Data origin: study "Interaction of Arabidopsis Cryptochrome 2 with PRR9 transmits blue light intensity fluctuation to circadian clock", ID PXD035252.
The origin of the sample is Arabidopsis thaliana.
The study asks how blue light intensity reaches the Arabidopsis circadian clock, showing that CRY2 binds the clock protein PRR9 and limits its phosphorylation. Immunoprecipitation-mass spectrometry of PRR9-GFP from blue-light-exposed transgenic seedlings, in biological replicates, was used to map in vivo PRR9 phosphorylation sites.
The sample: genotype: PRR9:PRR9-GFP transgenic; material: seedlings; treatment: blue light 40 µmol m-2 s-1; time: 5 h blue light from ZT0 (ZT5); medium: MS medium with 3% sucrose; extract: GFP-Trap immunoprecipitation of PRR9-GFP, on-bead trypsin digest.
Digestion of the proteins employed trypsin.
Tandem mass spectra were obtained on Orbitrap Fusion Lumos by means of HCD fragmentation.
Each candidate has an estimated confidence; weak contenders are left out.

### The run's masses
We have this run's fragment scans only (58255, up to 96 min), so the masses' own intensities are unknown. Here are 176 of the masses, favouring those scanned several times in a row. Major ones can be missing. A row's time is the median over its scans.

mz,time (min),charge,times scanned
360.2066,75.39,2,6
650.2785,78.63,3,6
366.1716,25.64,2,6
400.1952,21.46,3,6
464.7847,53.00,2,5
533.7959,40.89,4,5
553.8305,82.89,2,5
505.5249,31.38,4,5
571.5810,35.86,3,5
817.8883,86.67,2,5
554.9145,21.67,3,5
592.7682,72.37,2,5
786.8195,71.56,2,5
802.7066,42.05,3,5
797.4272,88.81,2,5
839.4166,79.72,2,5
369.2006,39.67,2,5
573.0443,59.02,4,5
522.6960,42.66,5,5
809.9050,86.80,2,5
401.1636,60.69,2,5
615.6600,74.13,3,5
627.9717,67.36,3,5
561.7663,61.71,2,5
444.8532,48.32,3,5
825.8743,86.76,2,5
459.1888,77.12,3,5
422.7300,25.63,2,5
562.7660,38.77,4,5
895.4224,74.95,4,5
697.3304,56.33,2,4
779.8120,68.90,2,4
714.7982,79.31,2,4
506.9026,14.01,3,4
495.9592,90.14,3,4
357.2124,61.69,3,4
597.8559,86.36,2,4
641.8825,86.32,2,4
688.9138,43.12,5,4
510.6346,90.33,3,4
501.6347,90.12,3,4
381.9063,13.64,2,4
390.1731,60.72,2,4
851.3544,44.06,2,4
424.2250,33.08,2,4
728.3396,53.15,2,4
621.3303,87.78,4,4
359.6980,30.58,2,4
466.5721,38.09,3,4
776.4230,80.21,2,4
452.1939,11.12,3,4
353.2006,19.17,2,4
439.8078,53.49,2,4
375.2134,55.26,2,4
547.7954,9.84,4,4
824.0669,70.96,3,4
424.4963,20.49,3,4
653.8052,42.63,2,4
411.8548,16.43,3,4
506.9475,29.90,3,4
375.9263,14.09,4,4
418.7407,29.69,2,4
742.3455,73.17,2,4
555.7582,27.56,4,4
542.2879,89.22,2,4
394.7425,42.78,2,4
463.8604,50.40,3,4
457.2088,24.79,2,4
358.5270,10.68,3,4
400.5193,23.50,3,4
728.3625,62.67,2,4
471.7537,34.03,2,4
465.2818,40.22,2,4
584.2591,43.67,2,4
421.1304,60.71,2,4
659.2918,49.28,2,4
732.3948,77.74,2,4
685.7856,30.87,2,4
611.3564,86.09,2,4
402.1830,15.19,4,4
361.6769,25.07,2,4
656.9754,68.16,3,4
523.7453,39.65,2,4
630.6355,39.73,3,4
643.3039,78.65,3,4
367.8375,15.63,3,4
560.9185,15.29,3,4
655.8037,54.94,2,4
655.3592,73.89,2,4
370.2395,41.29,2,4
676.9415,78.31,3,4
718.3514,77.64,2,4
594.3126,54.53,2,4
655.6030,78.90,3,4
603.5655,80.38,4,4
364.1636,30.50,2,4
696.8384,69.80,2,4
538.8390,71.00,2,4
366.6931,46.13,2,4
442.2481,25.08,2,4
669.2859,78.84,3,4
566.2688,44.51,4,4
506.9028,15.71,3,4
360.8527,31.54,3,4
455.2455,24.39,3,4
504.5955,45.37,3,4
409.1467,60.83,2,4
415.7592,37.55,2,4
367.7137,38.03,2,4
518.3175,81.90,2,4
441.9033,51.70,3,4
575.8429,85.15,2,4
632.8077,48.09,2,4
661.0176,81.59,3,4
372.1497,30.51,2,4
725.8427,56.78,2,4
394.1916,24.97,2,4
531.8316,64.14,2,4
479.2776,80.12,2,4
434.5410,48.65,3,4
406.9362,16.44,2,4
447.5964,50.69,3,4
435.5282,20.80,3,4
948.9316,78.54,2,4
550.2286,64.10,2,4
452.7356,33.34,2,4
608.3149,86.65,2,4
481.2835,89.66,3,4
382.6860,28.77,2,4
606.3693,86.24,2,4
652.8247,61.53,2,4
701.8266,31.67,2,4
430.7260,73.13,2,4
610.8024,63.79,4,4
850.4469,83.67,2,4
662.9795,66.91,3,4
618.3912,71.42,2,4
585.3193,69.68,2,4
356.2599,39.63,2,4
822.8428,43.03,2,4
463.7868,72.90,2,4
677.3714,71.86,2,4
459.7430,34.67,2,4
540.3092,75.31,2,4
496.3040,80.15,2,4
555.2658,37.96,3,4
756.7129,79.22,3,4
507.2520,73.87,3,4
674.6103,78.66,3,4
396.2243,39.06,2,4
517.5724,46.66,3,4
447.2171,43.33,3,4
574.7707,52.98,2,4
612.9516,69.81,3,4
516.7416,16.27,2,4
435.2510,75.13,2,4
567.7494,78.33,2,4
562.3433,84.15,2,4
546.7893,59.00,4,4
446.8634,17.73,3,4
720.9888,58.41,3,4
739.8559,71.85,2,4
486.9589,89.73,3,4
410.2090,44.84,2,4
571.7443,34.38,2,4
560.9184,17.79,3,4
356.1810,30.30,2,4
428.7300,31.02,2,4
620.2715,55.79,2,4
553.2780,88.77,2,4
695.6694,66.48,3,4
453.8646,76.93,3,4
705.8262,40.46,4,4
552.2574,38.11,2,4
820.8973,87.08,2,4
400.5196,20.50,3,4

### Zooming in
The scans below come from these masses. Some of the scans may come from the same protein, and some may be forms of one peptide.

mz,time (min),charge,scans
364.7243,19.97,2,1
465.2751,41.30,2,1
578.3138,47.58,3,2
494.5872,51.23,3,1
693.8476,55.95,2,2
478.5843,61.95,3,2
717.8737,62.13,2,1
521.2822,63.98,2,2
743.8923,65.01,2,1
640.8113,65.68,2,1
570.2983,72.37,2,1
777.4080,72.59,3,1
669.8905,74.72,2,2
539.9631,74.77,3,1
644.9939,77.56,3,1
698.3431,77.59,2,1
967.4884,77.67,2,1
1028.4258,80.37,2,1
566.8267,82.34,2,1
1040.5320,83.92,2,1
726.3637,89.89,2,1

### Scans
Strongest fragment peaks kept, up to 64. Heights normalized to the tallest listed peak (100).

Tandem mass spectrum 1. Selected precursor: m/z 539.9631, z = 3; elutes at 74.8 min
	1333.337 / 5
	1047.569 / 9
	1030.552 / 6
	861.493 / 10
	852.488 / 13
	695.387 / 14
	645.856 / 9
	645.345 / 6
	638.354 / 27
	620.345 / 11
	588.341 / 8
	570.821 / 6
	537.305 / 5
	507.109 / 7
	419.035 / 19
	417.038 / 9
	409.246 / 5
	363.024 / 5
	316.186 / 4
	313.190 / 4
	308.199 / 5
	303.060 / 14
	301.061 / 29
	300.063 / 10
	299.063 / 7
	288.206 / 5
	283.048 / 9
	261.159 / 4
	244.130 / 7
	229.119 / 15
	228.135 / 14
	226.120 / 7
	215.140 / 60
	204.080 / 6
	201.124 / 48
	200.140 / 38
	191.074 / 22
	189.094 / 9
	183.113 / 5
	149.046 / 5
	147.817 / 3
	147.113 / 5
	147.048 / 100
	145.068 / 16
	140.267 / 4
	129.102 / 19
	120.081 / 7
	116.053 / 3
Candidates:
- DLVDKWSRPIFNK (99%)
Fragment ions:
201.124	a_2
129.102	y_1-H2O
229.119	b_2
695.387	y_11++
861.493	y_7
645.856	y_10++
1047.569	y_8
588.341	y_9++
120.081	immonium F
244.130	y_2-NH3
1030.552	y_8-NH3
147.113	y_1
261.159	y_2

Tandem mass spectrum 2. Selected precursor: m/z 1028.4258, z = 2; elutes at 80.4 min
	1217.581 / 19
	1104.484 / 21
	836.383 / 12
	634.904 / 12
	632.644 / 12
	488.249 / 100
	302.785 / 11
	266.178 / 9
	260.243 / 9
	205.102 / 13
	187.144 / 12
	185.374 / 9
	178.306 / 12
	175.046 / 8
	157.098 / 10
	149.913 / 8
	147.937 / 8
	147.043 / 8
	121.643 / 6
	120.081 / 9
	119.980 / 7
Candidates:
- TMDDDNFIDDTGLDPSER (60%)
Fragment ions:
488.249	y_4
1104.484	y_10
1217.581	y_11
205.102	a_2
120.081	immonium F

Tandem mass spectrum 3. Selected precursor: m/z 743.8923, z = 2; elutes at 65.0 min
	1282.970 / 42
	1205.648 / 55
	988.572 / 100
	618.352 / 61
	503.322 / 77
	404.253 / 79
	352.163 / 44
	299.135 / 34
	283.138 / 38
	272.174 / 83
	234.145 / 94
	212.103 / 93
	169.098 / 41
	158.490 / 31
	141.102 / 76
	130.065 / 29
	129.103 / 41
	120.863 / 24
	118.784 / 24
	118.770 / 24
Candidates:
- APNSEGTLVDVGLSK (99%)
Fragment ions:
988.572	y_10
234.145	y_2
212.103	internal PN
404.253	y_4
503.322	y_5
141.102	a_2
618.352	y_6
352.163	b_4-H2O
169.098	b_2
129.103	y_1-H2O
283.138	b_3
299.135	internal PNS

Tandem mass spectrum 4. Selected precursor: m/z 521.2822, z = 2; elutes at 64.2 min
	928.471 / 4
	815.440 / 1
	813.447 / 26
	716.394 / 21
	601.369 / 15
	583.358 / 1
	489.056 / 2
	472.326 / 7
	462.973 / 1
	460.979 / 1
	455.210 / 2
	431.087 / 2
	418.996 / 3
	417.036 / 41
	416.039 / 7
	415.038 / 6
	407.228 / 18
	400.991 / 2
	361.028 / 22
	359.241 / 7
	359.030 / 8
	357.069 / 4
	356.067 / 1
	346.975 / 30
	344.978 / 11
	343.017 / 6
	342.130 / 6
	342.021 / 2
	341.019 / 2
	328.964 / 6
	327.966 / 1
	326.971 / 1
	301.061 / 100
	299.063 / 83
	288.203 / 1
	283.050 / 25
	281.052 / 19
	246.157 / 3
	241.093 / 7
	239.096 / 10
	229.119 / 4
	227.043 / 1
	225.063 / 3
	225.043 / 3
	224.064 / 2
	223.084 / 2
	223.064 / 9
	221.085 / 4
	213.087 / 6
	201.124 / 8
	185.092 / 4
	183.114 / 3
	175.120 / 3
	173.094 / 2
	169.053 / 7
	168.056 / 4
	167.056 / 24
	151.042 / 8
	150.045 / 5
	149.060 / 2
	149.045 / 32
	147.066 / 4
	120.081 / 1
Candidates:
- IDPDEIIAR (99%)
Fragment ions:
813.447	y_7
716.394	y_6
407.228	y_7++
601.369	y_5
201.124	a_2
472.326	y_4
359.241	y_3
928.471	y_8
229.119	b_2
175.120	y_1
246.157	y_2
583.358	y_5-H2O

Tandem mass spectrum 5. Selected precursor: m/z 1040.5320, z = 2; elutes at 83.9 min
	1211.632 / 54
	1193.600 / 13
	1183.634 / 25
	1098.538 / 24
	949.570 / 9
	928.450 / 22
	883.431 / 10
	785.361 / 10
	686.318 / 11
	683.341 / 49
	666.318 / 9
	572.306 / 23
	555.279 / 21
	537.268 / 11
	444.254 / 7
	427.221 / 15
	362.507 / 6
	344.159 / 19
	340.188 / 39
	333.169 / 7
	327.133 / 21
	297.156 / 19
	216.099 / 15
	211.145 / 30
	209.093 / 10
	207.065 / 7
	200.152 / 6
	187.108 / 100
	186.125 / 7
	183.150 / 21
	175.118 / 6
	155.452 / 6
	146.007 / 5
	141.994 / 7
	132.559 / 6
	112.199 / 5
Candidates:
- [Carbamidomethyl]-KAEAGGDELLGLPLESQQPA (40%)
Fragment ions:
187.108	y_2
1211.632	b_12
683.341	internal PLESQQ
340.188	internal PLE
1183.634	a_12
1098.538	b_11
928.450	b_9
555.279	internal PLESQ
344.159	internal SQQ
297.156	y_3-H2O
427.221	internal PLES
1193.600	b_12-H2O
686.318	b_7
186.125	b_1

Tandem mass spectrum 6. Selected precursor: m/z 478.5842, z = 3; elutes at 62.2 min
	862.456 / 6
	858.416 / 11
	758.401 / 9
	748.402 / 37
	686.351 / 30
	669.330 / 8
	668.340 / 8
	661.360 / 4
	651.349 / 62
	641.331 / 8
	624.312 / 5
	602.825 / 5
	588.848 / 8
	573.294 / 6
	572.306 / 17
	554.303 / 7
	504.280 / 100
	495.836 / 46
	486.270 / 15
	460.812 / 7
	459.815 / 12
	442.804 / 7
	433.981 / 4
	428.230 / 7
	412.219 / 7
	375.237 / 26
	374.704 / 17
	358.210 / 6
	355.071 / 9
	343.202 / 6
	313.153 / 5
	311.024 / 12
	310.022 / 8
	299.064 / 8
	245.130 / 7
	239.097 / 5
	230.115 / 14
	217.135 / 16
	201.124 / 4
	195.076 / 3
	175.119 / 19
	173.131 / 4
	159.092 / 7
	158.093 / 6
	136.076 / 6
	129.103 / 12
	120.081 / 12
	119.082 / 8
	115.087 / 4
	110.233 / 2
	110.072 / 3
Candidates:
- TQKVDNPFESIR (99%)
Fragment ions:
504.280	y_4
651.349	y_5
748.402	y_6
686.351	b_6
375.237	y_3
175.119	y_1
572.306	b_5
374.704	y_6++
217.135	internal PF-CO
486.270	y_4-H2O
230.115	b_2
120.081	immonium F
669.330	b_6-NH3
668.340	b_6-H2O
245.130	internal PF
358.210	b_3
158.093	y_1-NH3
602.825	y_10++
173.131	internal SI-CO
201.124	internal SI

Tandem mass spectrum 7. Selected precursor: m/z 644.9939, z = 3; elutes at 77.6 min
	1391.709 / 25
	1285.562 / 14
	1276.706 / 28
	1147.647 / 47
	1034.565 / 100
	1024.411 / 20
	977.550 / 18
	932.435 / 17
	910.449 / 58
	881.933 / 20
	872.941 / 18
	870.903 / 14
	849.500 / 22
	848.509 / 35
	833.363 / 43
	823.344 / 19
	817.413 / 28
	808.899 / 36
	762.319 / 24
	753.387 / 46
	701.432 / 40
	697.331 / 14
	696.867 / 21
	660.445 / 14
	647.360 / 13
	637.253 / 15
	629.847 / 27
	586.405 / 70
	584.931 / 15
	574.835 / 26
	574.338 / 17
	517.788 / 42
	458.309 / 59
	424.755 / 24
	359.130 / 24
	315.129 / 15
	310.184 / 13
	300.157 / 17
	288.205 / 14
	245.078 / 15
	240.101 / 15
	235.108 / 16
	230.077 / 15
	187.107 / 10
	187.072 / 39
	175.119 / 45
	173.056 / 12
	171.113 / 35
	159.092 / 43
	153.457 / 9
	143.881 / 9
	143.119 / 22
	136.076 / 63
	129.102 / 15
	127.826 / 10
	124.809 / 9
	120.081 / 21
Candidates:
- IGEQNDELGEFDKGIIR (99%)
Fragment ions:
1034.565	y_9
586.405	y_5
458.309	y_4
910.449	y_16++
1147.647	y_10
753.387	y_13++
175.119	y_1
517.788	y_9++
701.432	y_6
187.072	internal GE
808.899	y_14-NH3++
848.509	y_7
171.113	b_2
817.413	y_14++
1276.706	y_11
629.847	y_11-H2O++
1391.709	y_12
424.755	y_7++
143.119	a_2
120.081	immonium F
881.933	y_15++
872.941	y_15-H2O++
977.550	y_8
574.338	y_10++
300.157	b_3
315.129	internal GEQ
245.078	internal DE
230.077	internal ND
288.205	y_2

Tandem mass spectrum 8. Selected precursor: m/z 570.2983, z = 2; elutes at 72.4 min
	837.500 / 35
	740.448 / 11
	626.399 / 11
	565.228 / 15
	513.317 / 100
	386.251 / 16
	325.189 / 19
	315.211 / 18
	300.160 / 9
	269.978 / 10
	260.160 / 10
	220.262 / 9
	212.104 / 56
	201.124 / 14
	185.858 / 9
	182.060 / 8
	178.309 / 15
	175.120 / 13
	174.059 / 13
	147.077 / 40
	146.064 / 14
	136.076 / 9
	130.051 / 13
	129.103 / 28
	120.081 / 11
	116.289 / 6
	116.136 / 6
Candidates:
- [Acetyl]-MEPNIPIQR (99%)
Fragment ions:
513.317	y_4
837.500	y_7
325.189	internal PNI
146.064	a_1
175.120	y_1
174.059	b_1
740.448	y_6
626.399	y_5

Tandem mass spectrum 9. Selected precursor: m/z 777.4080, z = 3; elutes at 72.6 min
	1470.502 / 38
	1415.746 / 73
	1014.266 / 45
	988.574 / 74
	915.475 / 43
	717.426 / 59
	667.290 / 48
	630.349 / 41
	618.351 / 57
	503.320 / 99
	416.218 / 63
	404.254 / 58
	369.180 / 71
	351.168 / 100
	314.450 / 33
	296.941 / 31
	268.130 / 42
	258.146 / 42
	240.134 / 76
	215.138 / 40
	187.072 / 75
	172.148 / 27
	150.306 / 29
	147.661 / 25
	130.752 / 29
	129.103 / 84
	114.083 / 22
Relative to scan 3, the neutral mass is about 843.43 Da heavier. The peaks in common include scan 3's y_4, y_5, y_6 and y_10.
Candidates:
- EGVTLSEKAPNSEGTLVDVGLSK (90%)
Fragment ions:
503.320	y_5
129.103	y_1-H2O
187.072	b_2
988.574	y_10
1415.746	y_14
369.180	b_4-H2O
416.218	internal SEKA
717.426	y_7
404.254	y_4
618.351	y_6
915.475	b_9
268.130	b_3-H2O
258.146	a_3

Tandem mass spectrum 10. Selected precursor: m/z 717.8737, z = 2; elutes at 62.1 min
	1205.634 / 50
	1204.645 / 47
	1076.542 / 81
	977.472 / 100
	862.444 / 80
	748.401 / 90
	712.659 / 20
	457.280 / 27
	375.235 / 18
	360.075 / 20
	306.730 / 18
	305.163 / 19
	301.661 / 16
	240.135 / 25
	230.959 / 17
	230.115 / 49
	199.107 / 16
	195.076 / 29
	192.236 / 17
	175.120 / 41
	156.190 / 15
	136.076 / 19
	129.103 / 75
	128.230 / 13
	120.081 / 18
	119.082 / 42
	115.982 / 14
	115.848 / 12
Candidates:
- TQKVDNPFESIR as its M+1 isotope (99%)
Fragment ions:
977.472	y_8
748.401	y_6
1076.542	y_9
862.444	y_7
230.115	b_2
1204.645	y_10
175.120	y_1
457.280	b_4
375.235	y_3
120.081	immonium F

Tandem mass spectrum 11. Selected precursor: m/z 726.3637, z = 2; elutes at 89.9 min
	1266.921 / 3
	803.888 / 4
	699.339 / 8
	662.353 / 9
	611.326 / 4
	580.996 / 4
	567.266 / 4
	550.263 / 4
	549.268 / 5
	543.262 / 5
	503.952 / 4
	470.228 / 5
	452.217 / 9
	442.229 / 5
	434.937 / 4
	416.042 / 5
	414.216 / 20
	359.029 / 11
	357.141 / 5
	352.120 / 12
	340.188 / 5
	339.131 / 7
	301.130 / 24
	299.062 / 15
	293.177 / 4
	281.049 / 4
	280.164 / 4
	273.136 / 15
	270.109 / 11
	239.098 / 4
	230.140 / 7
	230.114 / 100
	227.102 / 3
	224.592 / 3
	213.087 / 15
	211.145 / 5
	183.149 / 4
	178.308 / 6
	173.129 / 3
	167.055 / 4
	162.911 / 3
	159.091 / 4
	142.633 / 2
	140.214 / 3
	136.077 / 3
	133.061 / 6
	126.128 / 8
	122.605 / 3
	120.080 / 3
Candidates:
- NWLEPLPDGSLPN (99%)
Fragment ions:
230.114	y_2
301.130	b_2
414.216	b_3
213.087	y_2-NH3
273.136	a_2
270.109	internal PDG
699.339	y_7
133.061	y_1
340.188	internal LEP
470.228	y_5-NH3
357.141	internal PDGS
543.262	b_4
211.145	internal PL
159.091	immonium W
183.149	internal PL-CO
227.102	internal EP

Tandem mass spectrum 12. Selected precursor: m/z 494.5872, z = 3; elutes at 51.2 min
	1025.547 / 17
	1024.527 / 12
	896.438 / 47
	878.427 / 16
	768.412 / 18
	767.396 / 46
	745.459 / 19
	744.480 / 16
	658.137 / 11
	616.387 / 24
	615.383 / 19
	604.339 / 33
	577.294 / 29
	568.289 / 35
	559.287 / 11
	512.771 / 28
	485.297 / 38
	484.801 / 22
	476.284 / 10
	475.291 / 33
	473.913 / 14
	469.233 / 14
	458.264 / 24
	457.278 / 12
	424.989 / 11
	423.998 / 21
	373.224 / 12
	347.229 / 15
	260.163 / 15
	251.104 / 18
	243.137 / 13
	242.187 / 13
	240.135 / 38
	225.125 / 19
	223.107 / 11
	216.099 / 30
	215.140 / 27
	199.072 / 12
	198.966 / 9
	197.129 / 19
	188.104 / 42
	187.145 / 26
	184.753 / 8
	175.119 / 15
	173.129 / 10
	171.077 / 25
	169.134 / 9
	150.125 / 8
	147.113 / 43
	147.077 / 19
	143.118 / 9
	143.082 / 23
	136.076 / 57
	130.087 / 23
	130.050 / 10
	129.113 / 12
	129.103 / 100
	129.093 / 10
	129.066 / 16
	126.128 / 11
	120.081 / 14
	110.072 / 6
Candidates:
- NTLEKEYEQSLK (99%)
Fragment ions:
129.103	y_1-H2O
136.076	immonium Y
896.438	y_7
767.396	y_6
147.113	y_1
188.104	a_2
568.289	y_9-H2O++
475.291	y_4
604.339	y_5
216.099	b_2
577.294	y_9++
512.771	y_8++
215.140	internal TL
187.145	internal TL-CO
458.264	y_4-NH3
130.087	y_1-NH3
197.129	internal TL-H2O
878.427	b_7
347.229	y_3
242.187	y_2-H2O
457.278	y_4-H2O
1024.527	y_8
199.072	b_2-NH3

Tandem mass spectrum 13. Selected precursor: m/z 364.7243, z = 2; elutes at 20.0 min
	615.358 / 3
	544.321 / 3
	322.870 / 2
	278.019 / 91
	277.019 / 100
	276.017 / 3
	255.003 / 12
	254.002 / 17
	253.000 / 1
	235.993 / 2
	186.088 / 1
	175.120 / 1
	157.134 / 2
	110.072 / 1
Candidates:
- LAGQIAR (90%)
Fragment ions:
544.321	y_5
615.358	y_6
157.134	a_2
175.120	y_1

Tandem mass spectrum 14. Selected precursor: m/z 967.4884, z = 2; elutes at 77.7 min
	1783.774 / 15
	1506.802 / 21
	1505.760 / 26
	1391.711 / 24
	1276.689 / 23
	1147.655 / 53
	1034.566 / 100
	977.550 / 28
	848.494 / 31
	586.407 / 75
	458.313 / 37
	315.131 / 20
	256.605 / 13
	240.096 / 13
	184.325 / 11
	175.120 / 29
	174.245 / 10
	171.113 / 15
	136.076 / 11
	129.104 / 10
Candidates:
- IGEQNDELGEFDKGIIR as its M+1 isotope (99%)
Fragment ions:
1034.566	y_9
586.407	y_5
1147.655	y_10
458.313	y_4
848.494	y_7
175.120	y_1
977.550	y_8
1505.760	y_13
1391.711	y_12
1276.689	y_11
315.131	internal GEQ
171.113	b_2

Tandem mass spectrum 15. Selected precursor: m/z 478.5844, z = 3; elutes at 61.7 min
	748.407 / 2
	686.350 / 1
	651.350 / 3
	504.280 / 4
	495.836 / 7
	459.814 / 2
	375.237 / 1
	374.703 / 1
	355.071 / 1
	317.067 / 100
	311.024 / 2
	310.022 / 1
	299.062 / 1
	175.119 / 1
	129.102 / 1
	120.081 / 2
The same precursor as scan 6 and at about the same time. The peaks in common include that scan's b_6, y_1, y_3, y_4, y_5, y_6 and y_6++.
Candidates:
- TQKVDNPFESIR (90%)
Fragment ions:
504.280	y_4
651.350	y_5
120.081	immonium F
748.407	y_6
375.237	y_3
175.119	y_1
686.350	b_6
374.703	y_6++

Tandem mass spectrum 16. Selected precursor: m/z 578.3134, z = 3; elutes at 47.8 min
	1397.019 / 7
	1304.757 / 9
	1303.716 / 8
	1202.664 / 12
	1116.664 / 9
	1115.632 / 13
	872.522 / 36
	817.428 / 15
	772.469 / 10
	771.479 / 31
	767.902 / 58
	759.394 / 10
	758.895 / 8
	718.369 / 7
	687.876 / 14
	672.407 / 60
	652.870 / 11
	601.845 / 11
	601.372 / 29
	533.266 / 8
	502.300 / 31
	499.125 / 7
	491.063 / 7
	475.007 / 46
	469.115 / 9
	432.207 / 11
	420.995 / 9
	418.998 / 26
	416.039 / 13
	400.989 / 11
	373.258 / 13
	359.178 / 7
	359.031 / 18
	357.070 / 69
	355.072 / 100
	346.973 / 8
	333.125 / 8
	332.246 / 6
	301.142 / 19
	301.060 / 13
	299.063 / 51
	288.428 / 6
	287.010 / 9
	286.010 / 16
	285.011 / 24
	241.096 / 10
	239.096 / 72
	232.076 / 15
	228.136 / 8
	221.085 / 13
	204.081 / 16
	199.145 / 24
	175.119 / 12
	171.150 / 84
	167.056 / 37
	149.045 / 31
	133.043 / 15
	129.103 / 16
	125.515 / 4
Candidates:
- VVC[Carbamidomethyl]ATSDKTVAVEVVR (99%)
Fragment ions:
171.150	a_2
672.407	y_6
767.902	y_14++
872.522	y_8
502.300	y_4
771.479	y_7
601.372	y_5
199.145	b_2
817.428	y_15++
133.043	immonium C(cam)
687.876	y_13++
1115.632	y_10
373.258	y_3
1202.664	y_11
175.119	y_1
432.207	internal TSDK
601.845	y_11++
759.394	y_14-NH3++
758.895	y_14-H2O++
1303.716	y_12
333.125	internal C[Carbamidomethyl]AT
359.178	b_3

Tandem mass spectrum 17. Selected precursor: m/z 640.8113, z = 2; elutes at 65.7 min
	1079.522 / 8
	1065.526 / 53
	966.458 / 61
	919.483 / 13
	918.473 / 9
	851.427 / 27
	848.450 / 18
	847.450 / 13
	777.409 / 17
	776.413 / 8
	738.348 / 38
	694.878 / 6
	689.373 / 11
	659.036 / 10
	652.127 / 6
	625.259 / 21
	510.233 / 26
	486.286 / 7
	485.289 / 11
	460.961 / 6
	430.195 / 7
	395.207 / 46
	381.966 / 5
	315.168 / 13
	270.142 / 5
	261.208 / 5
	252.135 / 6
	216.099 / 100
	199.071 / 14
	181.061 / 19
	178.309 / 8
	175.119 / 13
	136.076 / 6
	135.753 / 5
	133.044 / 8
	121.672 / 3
Candidates:
- SQVDILDDGYR (99%)
Fragment ions:
216.099	b_2
966.458	y_8
1065.526	y_9
395.207	y_3
738.348	y_6
851.427	y_7
510.233	y_4
625.259	y_5
199.071	b_2-NH3
315.168	b_3
175.119	y_1
430.195	b_4
136.076	immonium Y

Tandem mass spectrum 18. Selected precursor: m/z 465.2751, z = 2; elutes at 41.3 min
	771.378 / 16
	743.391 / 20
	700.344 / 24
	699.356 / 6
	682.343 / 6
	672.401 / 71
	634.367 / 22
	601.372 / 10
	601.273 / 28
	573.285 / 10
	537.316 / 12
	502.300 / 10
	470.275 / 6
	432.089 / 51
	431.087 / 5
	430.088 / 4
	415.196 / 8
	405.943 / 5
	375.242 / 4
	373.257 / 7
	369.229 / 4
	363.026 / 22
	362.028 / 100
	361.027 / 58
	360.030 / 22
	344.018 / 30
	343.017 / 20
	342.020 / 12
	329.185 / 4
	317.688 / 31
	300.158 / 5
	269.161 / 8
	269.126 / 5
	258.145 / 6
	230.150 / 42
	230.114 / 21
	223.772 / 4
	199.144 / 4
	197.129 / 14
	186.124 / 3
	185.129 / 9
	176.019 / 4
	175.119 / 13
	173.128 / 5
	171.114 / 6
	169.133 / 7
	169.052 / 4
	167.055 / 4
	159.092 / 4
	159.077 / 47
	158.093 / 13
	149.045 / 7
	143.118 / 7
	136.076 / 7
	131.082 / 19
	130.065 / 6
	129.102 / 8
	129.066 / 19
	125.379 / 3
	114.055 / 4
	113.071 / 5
Compared with scan 16, the neutral mass is about 803.38 Da lighter. Shared peaks include scan 16's y_1, y_3, y_4, y_5 and y_6.
Candidates:
- [Carbamidomethyl]-TVAVEVVR (85%)
Fragment ions:
672.401	y_6
159.077	b_1
230.150	a_2
131.082	a_1
158.093	y_1-NH3
175.119	y_1
601.372	y_5
502.300	y_4
373.257	y_3
258.145	b_2
300.158	internal AVE
329.185	b_3

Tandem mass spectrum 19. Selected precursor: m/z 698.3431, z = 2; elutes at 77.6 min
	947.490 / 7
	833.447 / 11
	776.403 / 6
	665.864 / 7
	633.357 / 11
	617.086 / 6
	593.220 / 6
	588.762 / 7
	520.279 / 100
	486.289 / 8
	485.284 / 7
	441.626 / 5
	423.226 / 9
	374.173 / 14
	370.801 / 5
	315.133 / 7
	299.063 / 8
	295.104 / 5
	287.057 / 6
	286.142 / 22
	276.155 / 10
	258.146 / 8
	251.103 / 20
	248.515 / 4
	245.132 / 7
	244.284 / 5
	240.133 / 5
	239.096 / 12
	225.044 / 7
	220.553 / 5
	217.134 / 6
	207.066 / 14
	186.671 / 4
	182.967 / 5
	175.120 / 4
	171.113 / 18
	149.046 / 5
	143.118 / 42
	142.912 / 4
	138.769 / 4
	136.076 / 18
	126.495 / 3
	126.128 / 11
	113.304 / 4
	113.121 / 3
Candidates:
- GIDYNAEIPFEK (99%)
Fragment ions:
520.279	y_4
143.118	a_2
286.142	b_3
171.113	b_2
136.076	immonium Y
374.173	internal PFE
633.357	y_5
833.447	y_7
276.155	y_2
423.226	y_3
258.146	a_3
245.132	internal PF
315.133	internal NAE
947.490	y_8
217.134	internal PF-CO

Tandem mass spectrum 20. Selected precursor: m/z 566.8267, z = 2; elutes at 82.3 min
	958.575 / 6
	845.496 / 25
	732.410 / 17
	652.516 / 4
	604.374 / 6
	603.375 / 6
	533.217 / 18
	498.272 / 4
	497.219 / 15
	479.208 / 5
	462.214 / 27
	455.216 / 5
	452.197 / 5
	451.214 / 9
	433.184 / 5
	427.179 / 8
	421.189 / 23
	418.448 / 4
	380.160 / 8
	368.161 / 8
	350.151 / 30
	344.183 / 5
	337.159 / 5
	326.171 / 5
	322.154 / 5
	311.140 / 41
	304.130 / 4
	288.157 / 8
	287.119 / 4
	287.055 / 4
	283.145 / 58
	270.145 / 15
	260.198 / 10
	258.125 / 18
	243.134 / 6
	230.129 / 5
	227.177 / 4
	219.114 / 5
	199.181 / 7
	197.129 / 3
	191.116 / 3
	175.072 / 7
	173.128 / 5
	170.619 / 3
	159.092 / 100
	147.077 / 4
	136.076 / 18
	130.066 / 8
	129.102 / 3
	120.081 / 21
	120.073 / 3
Candidates:
- SSLLEITEIK (99%)
Fragment ions:
845.496	y_7
732.410	y_6
270.145	b_3-H2O
260.198	y_2
288.157	b_3
175.072	b_2
603.375	y_5
958.575	y_8
147.077	a_2
129.102	y_1-H2O

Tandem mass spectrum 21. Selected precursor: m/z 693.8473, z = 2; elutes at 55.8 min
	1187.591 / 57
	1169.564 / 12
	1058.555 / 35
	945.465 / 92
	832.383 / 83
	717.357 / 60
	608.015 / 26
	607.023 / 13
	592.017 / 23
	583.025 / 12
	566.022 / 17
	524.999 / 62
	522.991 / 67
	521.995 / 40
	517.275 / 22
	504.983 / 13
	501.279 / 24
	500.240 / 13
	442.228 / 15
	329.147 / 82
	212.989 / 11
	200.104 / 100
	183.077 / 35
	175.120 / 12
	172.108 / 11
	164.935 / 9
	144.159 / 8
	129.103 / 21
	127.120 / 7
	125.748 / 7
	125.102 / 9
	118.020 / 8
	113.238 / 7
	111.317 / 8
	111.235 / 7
Candidates:
- AQEILDAEEAAAR (99%)
Fragment ions:
200.104	b_2
945.465	y_9
832.383	y_8
329.147	b_3
717.357	y_7
1187.591	y_11
183.077	b_2-NH3
1058.555	y_10
517.275	y_5
442.228	b_4
175.120	y_1
172.108	a_2

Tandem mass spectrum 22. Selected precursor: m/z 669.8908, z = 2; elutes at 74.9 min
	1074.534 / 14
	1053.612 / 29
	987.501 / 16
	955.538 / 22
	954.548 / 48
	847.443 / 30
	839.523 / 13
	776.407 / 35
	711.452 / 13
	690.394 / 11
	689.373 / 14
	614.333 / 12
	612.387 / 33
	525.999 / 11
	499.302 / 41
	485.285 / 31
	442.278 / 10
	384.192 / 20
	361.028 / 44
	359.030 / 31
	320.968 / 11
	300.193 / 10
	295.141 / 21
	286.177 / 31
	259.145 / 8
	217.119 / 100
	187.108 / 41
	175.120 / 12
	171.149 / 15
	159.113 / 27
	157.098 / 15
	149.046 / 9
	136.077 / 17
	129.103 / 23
Candidates:
- SVVVDQVLGPGIR (99%)
Fragment ions:
954.548	y_9
499.302	y_5
187.108	b_2
612.387	y_6
286.177	b_3
1053.612	y_10
159.113	a_2
711.452	y_7
839.523	y_8
175.120	y_1
442.278	y_4

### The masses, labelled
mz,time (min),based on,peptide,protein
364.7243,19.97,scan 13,LAGQIAR,hypothetical protein (A0A7G2FF39)
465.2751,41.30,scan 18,[Carbamidomethyl]-TVAVEVVR,RPS17
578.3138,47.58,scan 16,VVC[Carbamidomethyl]ATSDKTVAVEVVR,RPS17
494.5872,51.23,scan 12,NTLEKEYEQSLK,hypothetical protein (A0A7G2E4G7)
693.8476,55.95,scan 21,AQEILDAEEAAAR,hypothetical protein (A0A178UTR4)
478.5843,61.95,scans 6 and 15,TQKVDNPFESIR,hypothetical protein (A0A7G2E4G7)
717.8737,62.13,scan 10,TQKVDNPFESIR as its M+1 isotope,hypothetical protein (A0A7G2E4G7)
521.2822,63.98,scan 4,IDPDEIIAR,IWS1
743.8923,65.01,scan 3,APNSEGTLVDVGLSK,hypothetical protein (A0A7G2FF39)
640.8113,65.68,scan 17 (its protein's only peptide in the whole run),SQVDILDDGYR,WRKY45 (or a close relative) (rests on one peptide)
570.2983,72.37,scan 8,[Acetyl]-MEPNIPIQR,hypothetical protein (A0A178UTR4)
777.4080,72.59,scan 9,EGVTLSEKAPNSEGTLVDVGLSK,hypothetical protein (A0A7G2FF39)
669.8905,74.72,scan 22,SVVVDQVLGPGIR,hypothetical protein (A0A7G2FF39)
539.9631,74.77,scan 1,DLVDKWSRPIFNK,IWS1
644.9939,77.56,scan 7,IGEQNDELGEFDKGIIR,hypothetical protein (A0A7G2E4G7)
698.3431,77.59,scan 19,GIDYNAEIPFEK,CDC5
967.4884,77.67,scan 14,IGEQNDELGEFDKGIIR as its M+1 isotope,hypothetical protein (A0A7G2E4G7)
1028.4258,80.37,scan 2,TMDDDNFIDDTGLDPSER (uncertain),"IWS1, if the peptide is right"
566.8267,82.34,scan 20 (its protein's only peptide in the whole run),SSLLEITEIK,DEK-C domain-containing protein (A0A178WIK2) (rests on one peptide)
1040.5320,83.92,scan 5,[Carbamidomethyl]-KAEAGGDELLGLPLESQQPA (only a guess),"RPS17, if the peptide is right"
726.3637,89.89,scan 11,NWLEPLPDGSLPN,IWS1 (or a close relative)

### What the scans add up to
- Scans 1, 4 and 11: 3 peptides of Protein IWS1 homolog 1 (IWS1, F4ICK8). These scans cover residues 291-303, 358-370 and 450-458 of its 502 residues. 1 of the peptides could also come from a close relative. Scan 2 may belong here too.
- Scans 3, 9, 13 and 22: 4 peptides of hypothetical protein (AT9943_LOCUS19557, A0A7G2FF39). These scans cover residues 153-159 and 247-282 of its 430 residues.
- Scans 6, 7, 10, 12, 14 and 15: 3 peptides of hypothetical protein (AT9943_LOCUS5020, A0A7G2E4G7). These scans cover residues 30-41, 73-84 and 93-109 of its 906 residues.
- Scans 8 and 21: 2 peptides of hypothetical protein (At4g00670, A0A178UTR4). These scans cover residues 1-9 and 95-107 of its 123 residues.
- Scans 16 and 18: 2 peptides of Small ribosomal subunit protein uS17c (RPS17, P16180). These scans cover residues 57-72 of its 149 residues. Scan 5 may belong here too.